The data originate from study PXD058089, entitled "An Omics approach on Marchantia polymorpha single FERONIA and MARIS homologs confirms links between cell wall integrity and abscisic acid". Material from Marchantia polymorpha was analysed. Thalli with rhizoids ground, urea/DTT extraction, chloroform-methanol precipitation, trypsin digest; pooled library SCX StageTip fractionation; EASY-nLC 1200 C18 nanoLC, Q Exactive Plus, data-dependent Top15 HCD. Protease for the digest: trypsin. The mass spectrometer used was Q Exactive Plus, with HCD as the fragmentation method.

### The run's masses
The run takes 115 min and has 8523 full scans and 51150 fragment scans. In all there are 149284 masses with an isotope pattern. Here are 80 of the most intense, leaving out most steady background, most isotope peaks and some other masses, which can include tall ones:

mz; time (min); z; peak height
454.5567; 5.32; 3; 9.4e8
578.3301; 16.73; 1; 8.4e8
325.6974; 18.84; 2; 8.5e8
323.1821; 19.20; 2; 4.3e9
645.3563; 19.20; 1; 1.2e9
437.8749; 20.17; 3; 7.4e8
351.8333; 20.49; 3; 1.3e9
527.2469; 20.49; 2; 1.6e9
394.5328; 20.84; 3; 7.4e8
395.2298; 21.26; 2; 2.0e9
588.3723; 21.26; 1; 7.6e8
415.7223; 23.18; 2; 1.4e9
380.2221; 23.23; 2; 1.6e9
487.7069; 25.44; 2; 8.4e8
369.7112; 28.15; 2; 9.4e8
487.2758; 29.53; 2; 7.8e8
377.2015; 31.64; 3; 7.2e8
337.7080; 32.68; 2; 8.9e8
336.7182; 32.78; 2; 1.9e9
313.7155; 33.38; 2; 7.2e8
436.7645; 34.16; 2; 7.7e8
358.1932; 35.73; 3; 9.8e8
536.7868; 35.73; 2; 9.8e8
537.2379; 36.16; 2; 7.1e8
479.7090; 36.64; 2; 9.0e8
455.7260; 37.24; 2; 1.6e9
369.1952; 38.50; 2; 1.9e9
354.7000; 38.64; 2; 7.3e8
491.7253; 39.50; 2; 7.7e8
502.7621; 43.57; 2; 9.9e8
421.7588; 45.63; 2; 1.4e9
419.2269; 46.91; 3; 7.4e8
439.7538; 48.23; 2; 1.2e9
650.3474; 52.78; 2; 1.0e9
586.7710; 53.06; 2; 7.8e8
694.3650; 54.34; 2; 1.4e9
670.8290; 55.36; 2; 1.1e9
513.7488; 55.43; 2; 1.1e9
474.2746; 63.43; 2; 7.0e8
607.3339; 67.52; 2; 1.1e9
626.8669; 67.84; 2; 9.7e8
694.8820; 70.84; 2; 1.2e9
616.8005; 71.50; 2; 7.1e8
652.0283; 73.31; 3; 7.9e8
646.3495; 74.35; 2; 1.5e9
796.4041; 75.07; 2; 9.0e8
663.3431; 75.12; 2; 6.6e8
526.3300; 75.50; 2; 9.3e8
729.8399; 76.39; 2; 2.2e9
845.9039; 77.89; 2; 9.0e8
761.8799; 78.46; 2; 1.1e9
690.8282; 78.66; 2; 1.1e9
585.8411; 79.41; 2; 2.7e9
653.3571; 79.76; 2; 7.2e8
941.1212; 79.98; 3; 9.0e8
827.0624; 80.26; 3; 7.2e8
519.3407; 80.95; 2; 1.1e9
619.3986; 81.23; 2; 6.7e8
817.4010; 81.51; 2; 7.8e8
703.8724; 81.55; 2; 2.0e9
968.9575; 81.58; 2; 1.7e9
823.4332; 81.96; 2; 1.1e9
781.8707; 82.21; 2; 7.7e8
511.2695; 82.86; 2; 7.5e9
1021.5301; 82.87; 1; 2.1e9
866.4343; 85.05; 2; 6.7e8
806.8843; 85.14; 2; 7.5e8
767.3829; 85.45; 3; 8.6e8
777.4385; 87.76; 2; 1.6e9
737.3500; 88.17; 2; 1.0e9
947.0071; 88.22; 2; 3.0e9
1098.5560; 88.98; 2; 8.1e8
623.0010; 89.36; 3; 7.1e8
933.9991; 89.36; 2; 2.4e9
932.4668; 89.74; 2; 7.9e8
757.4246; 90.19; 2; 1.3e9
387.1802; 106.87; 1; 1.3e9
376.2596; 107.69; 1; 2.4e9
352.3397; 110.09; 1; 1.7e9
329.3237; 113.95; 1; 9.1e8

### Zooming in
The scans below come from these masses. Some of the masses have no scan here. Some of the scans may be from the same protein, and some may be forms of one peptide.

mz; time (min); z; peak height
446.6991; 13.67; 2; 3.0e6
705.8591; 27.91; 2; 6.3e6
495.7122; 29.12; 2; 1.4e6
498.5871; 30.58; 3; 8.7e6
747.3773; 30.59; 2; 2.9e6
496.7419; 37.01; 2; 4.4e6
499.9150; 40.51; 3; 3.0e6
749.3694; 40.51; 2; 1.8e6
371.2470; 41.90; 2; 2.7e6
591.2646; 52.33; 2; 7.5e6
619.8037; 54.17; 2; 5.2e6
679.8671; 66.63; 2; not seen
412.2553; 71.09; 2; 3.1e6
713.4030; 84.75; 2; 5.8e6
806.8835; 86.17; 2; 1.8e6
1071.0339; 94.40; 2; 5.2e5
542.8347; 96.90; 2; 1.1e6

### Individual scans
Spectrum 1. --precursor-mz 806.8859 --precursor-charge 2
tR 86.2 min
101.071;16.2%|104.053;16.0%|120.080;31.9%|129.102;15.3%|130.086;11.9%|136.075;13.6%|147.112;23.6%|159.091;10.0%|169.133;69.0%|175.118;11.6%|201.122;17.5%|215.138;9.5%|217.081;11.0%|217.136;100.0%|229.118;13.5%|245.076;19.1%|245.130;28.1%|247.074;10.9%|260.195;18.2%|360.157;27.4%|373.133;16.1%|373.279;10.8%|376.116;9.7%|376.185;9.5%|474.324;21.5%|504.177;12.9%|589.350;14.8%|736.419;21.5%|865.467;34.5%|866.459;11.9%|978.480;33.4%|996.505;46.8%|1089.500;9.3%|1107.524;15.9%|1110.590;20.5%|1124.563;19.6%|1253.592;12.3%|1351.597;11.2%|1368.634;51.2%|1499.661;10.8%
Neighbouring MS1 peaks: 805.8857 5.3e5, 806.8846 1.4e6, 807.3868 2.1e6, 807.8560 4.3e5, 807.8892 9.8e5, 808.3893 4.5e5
Labelled peaks:
- 217.136: a2
- 1368.634: y11
- 996.505: y8
- 865.467: y7
- 978.480: y8-H2O
- 120.080: immonium F
- 245.130: b2
- 360.157: b3
- 147.112: y1
- 474.324: y4
- 736.419: y6
- 1124.563: y9
- 245.076: internal DE
- 260.195: y2
- 101.071: immonium Q
- 373.133: internal DEQ
- 104.053: immonium M
- 1107.524: y9-NH3
- 129.102: y1-H2O
- 589.350: y5
- 504.177: internal MDEQ
- 1253.592: y10
- 130.086: y1-NH3
- 1351.597: y11-NH3
- 217.081: internal DT
- 247.074: internal MD
- 1499.661: y12
- 373.279: y3
- 376.116: internal MDE
- 215.138: internal TL
Best hit: IMDEQMEFDTLLK
Match probability: 99%
Alternative assignments: none found
From: TBC1 domain family member 15 (Mp_6g20270, A0AAF6BU42)

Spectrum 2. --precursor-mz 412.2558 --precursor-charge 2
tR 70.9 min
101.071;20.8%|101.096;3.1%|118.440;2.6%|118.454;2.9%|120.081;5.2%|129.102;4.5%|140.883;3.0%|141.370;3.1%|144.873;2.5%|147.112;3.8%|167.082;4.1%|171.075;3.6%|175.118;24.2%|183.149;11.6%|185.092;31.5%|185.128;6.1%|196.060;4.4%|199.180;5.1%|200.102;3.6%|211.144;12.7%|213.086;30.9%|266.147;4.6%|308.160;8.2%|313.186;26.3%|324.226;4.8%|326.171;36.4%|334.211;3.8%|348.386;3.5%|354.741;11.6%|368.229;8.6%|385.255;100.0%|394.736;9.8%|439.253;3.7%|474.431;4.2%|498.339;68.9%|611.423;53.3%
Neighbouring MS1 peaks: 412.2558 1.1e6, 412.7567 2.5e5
Labelled peaks:
- 385.255: y3
- 498.339: y4
- 611.423: y5
- 326.171: b3
- 185.092: a2
- 213.086: b2
- 175.118: y1
- 211.144: internal PL
- 354.741: y6^2+
- 183.149: internal PL-CO
- 368.229: y3-NH3
- 308.160: b3-H2O
- 324.226: internal PLL
- 439.253: b4
Best hit: DPLLPLR
Match probability: 99%
Alternative assignments: none found
From: LsmAD domain-containing protein (Mp_7g15450, A0AAF6BZX9)

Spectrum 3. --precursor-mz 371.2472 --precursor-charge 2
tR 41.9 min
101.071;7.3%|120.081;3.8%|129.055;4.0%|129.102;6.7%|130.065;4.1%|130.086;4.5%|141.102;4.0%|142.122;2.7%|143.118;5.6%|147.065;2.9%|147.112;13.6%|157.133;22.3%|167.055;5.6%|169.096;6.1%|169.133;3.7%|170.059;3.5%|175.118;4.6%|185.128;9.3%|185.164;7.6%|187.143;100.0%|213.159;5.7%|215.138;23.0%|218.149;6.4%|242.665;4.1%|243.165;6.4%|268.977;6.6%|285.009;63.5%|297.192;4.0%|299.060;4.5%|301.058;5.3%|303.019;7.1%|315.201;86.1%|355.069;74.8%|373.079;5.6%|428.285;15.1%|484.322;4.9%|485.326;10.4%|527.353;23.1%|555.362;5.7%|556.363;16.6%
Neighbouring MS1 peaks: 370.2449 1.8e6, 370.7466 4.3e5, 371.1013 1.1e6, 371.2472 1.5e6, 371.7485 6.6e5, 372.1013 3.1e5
Labelled peaks:
- 187.143: a2
- 315.201: y3
- 527.353: y5
- 215.138: b2
- 428.285: y4
- 147.112: y1
- 185.164: internal LV-CO
- 129.102: y1-H2O
- 218.149: y2
- 169.096: internal PA
- 213.159: internal LV
- 130.086: y1-NH3
- 297.192: y3-H2O
- 141.102: internal PA-CO
Best hit: TLVIPAK
Match probability: 99%
Alternative assignments: none found
From: LsmAD domain-containing protein (Mp_7g15450, A0AAF6BZX9)

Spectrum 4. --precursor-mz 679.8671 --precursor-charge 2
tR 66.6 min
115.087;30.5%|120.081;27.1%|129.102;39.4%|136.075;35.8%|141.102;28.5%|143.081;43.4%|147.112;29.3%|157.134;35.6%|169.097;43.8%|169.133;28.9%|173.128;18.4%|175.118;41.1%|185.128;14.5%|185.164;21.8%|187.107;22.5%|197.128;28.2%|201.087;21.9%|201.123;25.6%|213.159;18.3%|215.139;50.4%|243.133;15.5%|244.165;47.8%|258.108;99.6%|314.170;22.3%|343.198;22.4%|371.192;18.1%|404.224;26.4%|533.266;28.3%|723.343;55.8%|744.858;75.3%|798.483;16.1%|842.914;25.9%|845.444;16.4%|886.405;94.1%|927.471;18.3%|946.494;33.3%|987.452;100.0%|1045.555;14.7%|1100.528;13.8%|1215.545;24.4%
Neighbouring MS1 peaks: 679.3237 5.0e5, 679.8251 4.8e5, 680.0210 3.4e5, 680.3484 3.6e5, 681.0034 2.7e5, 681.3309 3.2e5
Labelled peaks:
- 175.118: y1
- 946.494: y9
- 314.170: b3
- 201.087: b2
- 845.444: y8
- 1045.555: y10
Best hit: AEIVTDAVLSQGR
Match probability: 90%
Alternative assignments: none found
From: LsmAD domain-containing protein (Mp_7g15450, A0AAF6BZX9)

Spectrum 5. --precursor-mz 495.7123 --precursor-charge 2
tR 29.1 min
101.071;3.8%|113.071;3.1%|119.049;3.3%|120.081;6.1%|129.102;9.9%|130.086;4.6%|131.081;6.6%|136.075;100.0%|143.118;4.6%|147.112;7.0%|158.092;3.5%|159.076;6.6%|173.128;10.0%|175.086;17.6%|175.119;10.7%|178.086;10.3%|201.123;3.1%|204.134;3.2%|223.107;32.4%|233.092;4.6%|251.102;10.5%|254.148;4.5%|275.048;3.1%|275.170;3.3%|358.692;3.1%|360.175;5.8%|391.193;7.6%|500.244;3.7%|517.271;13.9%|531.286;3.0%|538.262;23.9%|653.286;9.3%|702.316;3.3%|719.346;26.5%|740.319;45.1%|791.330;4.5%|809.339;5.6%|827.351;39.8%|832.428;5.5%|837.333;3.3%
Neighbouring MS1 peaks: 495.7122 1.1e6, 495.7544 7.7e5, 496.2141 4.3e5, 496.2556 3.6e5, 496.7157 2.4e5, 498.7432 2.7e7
Labelled peaks:
- 136.075: immonium Y
- 740.319: y6
- 827.351: y7
- 223.107: a2
- 538.262: y4
- 175.119: y1
- 251.102: b2
- 653.286: y5
- 391.193: y3
- 120.081: immonium F
- 809.339: y7-H2O
- 233.092: b2-H2O
- 158.092: y1-NH3
Best hit: YSSDFSER
Match probability: 99%
Alternative assignments: none found
From: Thioredoxin domain-containing protein (Mp_6g04200, A0AAF6BND9)

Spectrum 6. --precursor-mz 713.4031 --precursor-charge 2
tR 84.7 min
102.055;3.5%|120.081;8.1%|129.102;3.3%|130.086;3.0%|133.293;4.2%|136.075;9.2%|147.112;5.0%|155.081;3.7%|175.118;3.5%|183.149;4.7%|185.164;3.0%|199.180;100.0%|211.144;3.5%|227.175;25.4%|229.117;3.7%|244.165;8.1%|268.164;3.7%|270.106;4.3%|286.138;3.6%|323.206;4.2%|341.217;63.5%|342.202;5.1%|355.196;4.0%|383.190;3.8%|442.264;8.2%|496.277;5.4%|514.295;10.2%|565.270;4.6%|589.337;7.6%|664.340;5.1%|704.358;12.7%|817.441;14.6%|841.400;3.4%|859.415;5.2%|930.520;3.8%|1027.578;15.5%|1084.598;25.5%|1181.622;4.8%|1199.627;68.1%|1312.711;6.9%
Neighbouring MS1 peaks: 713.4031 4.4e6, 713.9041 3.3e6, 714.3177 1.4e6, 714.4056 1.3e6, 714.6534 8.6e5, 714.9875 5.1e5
Labelled peaks:
- 199.180: a2
- 1199.627: y11
- 341.217: y3
- 1084.598: y10
- 227.175: b2
- 1027.578: y9
- 817.441: y7
- 704.358: y6
- 514.295: y9^2+
- 442.264: y4
- 120.081: immonium F
- 244.165: y2
- 589.337: y5
- 1312.711: y12
- 496.277: b5
- 342.202: b3
- 147.112: y1
- 1181.622: y11-H2O
- 183.149: internal PI-CO
- 270.106: internal DGP
- 323.206: y3-H2O
- 383.190: internal IDGP
- 930.520: y8
- 155.081: internal GP
- 268.164: internal GPI
- 229.117: internal ID
- 286.138: internal IDG
- 211.144: internal PI
- 129.102: y1-H2O
- 130.086: y1-NH3
Best hit: IIDGPIIDFTPPK
Match probability: 99%
Alternative assignments: none found
From: Tyrosinase copper-binding domain-containing protein (AXG93_1663s1040, A0A176W193)

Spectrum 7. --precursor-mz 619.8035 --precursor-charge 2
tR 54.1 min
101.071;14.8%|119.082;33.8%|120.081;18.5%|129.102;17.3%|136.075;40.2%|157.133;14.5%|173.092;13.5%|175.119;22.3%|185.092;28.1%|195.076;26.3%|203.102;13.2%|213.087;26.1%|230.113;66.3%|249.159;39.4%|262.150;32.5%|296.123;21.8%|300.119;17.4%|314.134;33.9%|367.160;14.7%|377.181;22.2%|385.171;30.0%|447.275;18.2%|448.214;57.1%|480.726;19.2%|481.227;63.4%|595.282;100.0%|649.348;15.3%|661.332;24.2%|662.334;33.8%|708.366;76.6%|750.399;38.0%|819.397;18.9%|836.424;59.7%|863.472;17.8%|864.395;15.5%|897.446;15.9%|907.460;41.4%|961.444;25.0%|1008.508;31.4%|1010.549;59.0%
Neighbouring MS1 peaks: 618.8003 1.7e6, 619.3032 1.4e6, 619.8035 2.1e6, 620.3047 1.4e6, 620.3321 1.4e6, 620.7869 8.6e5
Labelled peaks:
- 595.282: y5
- 708.366: y6
- 836.424: y7
- 448.214: y4
- 907.460: y8
- 314.134: b3-H2O
- 262.150: y2
- 1008.508: y9
- 385.171: b4-H2O
- 213.087: b2-H2O
- 175.119: y1
- 819.397: y7-NH3
- 120.081: immonium F
- 101.071: immonium Q
- 173.092: internal TA
- 203.102: a2
Best hit: ETTAQLFGESR
Match probability: 99%
Alternative assignments: none found
From: TBC1 domain family member 15 (Mp_6g20270, A0AAF6BU42)

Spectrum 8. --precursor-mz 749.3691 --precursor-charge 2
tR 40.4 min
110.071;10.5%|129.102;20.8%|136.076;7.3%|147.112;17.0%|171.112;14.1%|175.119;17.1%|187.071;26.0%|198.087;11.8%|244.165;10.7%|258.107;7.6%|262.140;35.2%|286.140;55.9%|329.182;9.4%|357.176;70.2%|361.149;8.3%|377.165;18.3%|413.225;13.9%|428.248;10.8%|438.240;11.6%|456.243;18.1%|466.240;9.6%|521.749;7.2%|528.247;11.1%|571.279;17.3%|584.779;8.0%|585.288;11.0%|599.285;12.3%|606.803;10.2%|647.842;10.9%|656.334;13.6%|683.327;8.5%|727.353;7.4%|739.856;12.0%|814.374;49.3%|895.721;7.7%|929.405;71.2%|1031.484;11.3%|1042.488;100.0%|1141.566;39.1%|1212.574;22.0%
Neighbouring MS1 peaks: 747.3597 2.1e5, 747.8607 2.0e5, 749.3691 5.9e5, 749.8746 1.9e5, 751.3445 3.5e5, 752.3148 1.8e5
Labelled peaks:
- 1042.488: y9
- 929.405: y8
- 357.176: b4
- 286.140: b3
- 814.374: y7
- 1141.566: y10
- 187.071: b2
- 456.243: b5
- 571.279: y10^2+
- 175.119: y1
- 171.112: internal VA
- 413.225: y3
- 656.334: y12^2+
- 599.285: y5
- 438.240: b5-H2O
- 528.247: y4
- 428.248: a5
- 110.071: immonium H
- 606.803: y11^2+
- 329.182: a4
- 727.353: y6
- 521.749: y9^2+
Best hit: GEVAVLDSQADTHR
Match probability: 99%
Alternative assignments: none found
From: LsmAD domain-containing protein (Mp_7g15450, A0AAF6BZX9)

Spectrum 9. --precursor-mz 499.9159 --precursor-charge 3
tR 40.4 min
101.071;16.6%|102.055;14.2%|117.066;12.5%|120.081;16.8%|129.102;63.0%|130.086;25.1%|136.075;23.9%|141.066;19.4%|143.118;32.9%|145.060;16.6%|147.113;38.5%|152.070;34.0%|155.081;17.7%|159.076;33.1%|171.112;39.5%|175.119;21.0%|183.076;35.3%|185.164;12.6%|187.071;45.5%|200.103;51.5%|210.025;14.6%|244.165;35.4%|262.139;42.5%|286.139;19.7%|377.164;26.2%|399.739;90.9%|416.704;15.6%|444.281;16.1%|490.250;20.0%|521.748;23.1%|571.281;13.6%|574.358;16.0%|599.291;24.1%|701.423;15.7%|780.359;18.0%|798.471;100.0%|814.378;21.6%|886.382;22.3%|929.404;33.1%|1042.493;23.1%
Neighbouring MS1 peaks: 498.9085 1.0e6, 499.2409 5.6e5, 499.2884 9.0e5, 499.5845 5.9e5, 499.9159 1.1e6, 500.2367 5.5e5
Same neutral mass as scan 8, in a different charge state and at about the same time. Recurring here: scan 8's b3, y1, y5, y7, y8, y9, y9^2+ and y10^2+.
Labelled peaks:
- 187.071: b2
- 159.076: a2
- 929.404: y8
- 599.291: y5
- 521.748: y9^2+
- 1042.493: y9
- 814.378: y7
- 175.119: y1
- 286.139: b3
- 101.071: immonium Q
- 102.055: immonium E
- 571.281: y10^2+
Best hit: GEVAVLDSQADTHR
Match probability: 99%
Alternative assignments: none found
From: LsmAD domain-containing protein (Mp_7g15450, A0AAF6BZX9)

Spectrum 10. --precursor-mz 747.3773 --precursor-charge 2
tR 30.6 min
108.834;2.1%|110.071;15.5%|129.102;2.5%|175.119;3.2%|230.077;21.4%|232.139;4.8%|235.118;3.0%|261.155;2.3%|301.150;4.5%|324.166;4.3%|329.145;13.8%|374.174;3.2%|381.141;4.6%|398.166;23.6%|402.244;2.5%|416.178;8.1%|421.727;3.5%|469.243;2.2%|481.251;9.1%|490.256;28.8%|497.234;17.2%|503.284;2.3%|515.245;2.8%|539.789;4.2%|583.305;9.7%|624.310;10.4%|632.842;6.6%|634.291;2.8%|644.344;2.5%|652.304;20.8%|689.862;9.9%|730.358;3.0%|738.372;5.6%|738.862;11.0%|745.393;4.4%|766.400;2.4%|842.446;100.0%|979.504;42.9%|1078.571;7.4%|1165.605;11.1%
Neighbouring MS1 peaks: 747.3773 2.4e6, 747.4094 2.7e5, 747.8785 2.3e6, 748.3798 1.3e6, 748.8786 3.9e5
Labelled peaks:
- 842.446: y8
- 979.504: y9
- 490.256: y9^2+
- 398.166: b4-H2O
- 230.077: b2
- 652.304: b6
- 497.234: b5-H2O
- 110.071: immonium H
- 329.145: b3
- 1165.605: y11
- 738.862: parent-NH3^2+
- 624.310: a6
- 689.862: y13^2+
- 583.305: y11^2+
- 481.251: y9-H2O^2+
- 416.178: b4
- 1078.571: y10
- 632.842: y12^2+
- 738.372: parent-H2O^2+
- 232.139: y2
- 301.150: a3
- 745.393: y7
- 324.166: internal SVH
- 539.789: y10^2+
- 421.727: y8^2+
- 175.119: y1
- 235.118: internal HP
- 515.245: b5
- 634.291: b6-H2O
- 644.344: y6
- 402.244: y4
Best hit: DNVSVHPTQNAVGR
Match probability: 99%
Alternative assignments: none found
From: TBC1 domain family member 15 (Mp_6g20270, A0AAF6BU42)

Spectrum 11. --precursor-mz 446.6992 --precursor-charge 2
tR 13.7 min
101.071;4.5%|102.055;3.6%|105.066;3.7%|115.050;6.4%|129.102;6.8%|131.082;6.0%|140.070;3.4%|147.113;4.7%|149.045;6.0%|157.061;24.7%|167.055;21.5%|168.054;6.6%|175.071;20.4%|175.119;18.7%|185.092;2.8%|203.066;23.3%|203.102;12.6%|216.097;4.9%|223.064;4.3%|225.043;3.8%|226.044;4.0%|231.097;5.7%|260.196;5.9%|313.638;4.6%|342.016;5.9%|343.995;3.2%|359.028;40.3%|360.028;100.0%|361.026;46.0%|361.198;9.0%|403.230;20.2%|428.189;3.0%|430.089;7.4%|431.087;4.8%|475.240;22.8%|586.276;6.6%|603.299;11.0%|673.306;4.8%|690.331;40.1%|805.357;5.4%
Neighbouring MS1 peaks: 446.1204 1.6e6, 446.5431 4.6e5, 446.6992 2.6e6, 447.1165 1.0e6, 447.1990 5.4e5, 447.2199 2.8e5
Labelled peaks:
- 690.331: y5
- 203.066: b2
- 475.240: y3
- 175.071: a2
- 175.119: y1
- 603.299: y4
- 361.198: y2
- 586.276: y4-NH3
- 805.357: y6
- 673.306: y5-NH3
- 101.071: immonium Q
Best hit: SDSQNWR
Match probability: 99%
Alternative assignments: none found
From: LsmAD domain-containing protein (Mp_7g15450, A0AAF6BZX9)

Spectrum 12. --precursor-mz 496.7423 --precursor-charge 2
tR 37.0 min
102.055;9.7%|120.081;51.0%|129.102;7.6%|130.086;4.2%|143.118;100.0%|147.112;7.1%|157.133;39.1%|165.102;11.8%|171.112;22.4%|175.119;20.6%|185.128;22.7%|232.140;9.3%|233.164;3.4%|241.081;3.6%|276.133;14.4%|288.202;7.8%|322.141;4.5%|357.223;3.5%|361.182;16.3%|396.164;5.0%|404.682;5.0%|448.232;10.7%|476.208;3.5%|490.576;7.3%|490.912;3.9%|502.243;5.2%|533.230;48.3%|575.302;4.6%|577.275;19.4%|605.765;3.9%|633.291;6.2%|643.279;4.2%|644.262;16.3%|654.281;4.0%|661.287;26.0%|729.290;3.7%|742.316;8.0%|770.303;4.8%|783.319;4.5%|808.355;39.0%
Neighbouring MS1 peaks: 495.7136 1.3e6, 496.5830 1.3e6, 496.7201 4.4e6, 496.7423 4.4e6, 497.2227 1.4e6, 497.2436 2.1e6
Labelled peaks:
- 120.081: immonium F
- 533.230: y5
- 157.133: a2
- 808.355: y7
- 661.287: y6
- 185.128: b2
- 175.119: y1
- 361.182: y3
- 644.262: y6-NH3
- 276.133: internal FQ
- 102.055: immonium E
- 232.140: y2
- 404.682: y7^2+
- 396.164: y7-NH3^2+
- 322.141: y6-H2O^2+
- 643.279: y6-H2O
- 476.208: y4
Best hit: ALFQGDEGR
Match probability: 99%
Alternative assignments: none found
From: Glycosyltransferase (AXG93_523s1000, A0A176VW66)

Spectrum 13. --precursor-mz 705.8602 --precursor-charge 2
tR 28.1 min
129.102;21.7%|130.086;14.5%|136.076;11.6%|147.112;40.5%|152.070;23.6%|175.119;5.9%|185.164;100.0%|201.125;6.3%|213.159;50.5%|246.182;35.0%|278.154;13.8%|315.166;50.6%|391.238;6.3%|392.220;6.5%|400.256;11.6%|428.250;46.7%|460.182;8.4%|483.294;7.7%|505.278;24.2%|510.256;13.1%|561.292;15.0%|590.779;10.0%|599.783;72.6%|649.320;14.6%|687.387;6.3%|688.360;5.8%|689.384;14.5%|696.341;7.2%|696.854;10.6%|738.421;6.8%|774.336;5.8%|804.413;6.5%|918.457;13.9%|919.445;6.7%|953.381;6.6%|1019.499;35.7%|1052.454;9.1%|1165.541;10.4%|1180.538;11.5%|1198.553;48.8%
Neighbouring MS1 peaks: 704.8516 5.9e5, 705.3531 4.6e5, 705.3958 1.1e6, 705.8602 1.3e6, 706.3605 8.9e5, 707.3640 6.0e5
Labelled peaks: none made
Best hit: unassigned

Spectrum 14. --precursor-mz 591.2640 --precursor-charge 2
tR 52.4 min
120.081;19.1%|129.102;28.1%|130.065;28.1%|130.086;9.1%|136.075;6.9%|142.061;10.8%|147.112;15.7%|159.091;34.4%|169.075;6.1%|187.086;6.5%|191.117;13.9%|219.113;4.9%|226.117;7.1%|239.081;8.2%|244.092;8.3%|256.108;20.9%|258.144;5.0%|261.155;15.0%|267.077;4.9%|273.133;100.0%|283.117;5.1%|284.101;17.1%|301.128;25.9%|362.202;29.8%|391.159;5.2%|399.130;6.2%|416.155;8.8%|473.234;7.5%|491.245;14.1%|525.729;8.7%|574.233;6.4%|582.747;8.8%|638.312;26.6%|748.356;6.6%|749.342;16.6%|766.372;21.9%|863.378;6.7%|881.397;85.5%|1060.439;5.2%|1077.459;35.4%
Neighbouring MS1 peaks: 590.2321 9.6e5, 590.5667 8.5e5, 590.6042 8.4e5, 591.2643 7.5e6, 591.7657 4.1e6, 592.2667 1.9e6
Labelled peaks:
- 273.133: a2
- 881.397: y7
- 159.091: immonium W
- 362.202: y3
- 129.102: y1-H2O
- 638.312: y5
- 301.128: b2
- 766.372: y6
- 120.081: immonium F
- 284.101: b2-NH3
- 749.342: y6-NH3
- 147.112: y1
- 261.155: y2
- 491.245: y4
- 130.086: y1-NH3
- 416.155: b3
- 582.747: parent-NH3^2+
- 525.729: y8-NH3^2+
- 244.092: internal DQ
- 473.234: y4-H2O
- 863.378: y7-H2O
- 748.356: y6-H2O
- 399.130: b3-NH3
- 391.159: internal DQF
- 283.117: b2-H2O
Best hit: NWDQFETNK
Match probability: 99%
Alternative assignments: none found
From: LsmAD domain-containing protein (Mp_7g15450, A0AAF6BZX9)

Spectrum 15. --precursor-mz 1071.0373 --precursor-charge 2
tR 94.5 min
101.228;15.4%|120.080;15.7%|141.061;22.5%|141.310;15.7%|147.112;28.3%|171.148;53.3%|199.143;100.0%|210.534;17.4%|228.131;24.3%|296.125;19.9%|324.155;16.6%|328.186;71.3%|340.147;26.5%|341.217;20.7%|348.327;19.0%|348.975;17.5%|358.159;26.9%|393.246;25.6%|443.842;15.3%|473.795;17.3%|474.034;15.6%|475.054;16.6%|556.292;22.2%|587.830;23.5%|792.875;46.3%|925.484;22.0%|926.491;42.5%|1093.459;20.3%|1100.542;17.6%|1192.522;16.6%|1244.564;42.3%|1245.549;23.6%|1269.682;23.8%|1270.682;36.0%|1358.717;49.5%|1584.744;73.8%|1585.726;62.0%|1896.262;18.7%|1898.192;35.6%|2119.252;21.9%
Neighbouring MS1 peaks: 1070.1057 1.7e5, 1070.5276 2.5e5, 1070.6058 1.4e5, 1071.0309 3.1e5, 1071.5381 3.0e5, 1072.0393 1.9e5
Labelled peaks:
- 199.143: b2
- 1584.744: y14
- 328.186: b3
- 171.148: a2
- 792.875: y14^2+
- 1244.564: y10
- 147.112: y1
- 358.159: internal ELD
- 340.147: internal ELD-H2O
- 393.246: y3
- 556.292: b5
- 120.080: immonium F
Best hit: VVELDPSGVMDDYEVVFVK isolated at M+1
Match probability: 80%
Alternative assignments: another sequence or form (confidence 20%)
From: TBC1 domain family member 15 (Mp_6g20270, A0AAF6BU42), if the peptide is right

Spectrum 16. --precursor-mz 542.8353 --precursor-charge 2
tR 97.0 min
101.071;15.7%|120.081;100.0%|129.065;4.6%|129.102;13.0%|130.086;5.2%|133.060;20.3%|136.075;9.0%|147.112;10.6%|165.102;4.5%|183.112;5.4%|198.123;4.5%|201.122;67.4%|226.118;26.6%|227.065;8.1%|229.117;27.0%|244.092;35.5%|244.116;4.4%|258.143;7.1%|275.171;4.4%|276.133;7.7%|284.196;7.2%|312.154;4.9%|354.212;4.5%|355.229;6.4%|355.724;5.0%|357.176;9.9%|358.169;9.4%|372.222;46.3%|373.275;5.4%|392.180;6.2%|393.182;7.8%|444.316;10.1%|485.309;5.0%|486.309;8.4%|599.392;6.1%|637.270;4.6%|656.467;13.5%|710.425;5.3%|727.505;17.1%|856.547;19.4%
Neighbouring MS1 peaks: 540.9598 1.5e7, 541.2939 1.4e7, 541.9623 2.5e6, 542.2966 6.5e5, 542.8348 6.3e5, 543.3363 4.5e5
Labelled peaks:
- 201.122: a2
- 229.117: b2
- 856.547: y8
- 727.505: y7
- 656.467: y6
- 129.102: y1-H2O
- 147.112: y1
- 444.316: y4
- 284.196: internal ALV
- 130.086: y1-NH3
Best hit: DLEALVALIK
Match probability: 99%
Alternative assignments: none found
From: Glycosyltransferase (AXG93_523s1000, A0A176VW66)

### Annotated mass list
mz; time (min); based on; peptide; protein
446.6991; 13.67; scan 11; SDSQNWR; LsmAD domain-containing protein (A0AAF6BZX9)
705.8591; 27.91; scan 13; unknown; -
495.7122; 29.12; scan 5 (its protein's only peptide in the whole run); YSSDFSER; Thioredoxin domain-containing protein (A0AAF6BND9) (rests on one peptide)
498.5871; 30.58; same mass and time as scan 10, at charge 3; DNVSVHPTQNAVGR; TBC1 domain family member 15 (A0AAF6BU42)
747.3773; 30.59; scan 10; DNVSVHPTQNAVGR; TBC1 domain family member 15 (A0AAF6BU42)
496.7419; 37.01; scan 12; ALFQGDEGR; Glycosyltransferase (A0A176VW66)
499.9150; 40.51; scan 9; GEVAVLDSQADTHR; LsmAD domain-containing protein (A0AAF6BZX9)
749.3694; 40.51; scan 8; GEVAVLDSQADTHR; LsmAD domain-containing protein (A0AAF6BZX9)
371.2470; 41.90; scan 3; TLVIPAK; LsmAD domain-containing protein (A0AAF6BZX9)
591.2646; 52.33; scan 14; NWDQFETNK; LsmAD domain-containing protein (A0AAF6BZX9)
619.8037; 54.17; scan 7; ETTAQLFGESR; TBC1 domain family member 15 (A0AAF6BU42)
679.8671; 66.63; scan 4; AEIVTDAVLSQGR; LsmAD domain-containing protein (A0AAF6BZX9)
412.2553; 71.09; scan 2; DPLLPLR; LsmAD domain-containing protein (A0AAF6BZX9)
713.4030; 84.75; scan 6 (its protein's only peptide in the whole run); IIDGPIIDFTPPK; Tyrosinase copper-binding domain-containing protein (A0A176W193) (rests on one peptide)
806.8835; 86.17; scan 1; IMDEQMEFDTLLK; TBC1 domain family member 15 (A0AAF6BU42)
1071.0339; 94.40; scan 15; VVELDPSGVMDDYEVVFVK isolated at M+1 (uncertain); TBC1 domain family member 15 (A0AAF6BU42), if the peptide is right
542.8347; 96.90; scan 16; DLEALVALIK; Glycosyltransferase (A0A176VW66)

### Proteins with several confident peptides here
- Scans 1, 7 and 10: 3 peptides of TBC1 domain family member 15 (Mp_6g20270, A0AAF6BU42). These scans cover residues 75-88, 300-310 and 690-702 of its 753 residues. Scan 15 may belong here too.
- Scans 2, 3, 4, 8, 9, 11 and 14: 6 peptides of LsmAD domain-containing protein (Mp_7g15450, A0AAF6BZX9). These scans cover residues 36-42, 178-184, 211-223, 257-265, 411-417 and 427-440 of its 1011 residues.
- Scans 12 and 16: 2 peptides of Glycosyltransferase (AXG93_523s1000, A0A176VW66). These scans cover residues 459-467 and 493-502 of its 536 residues.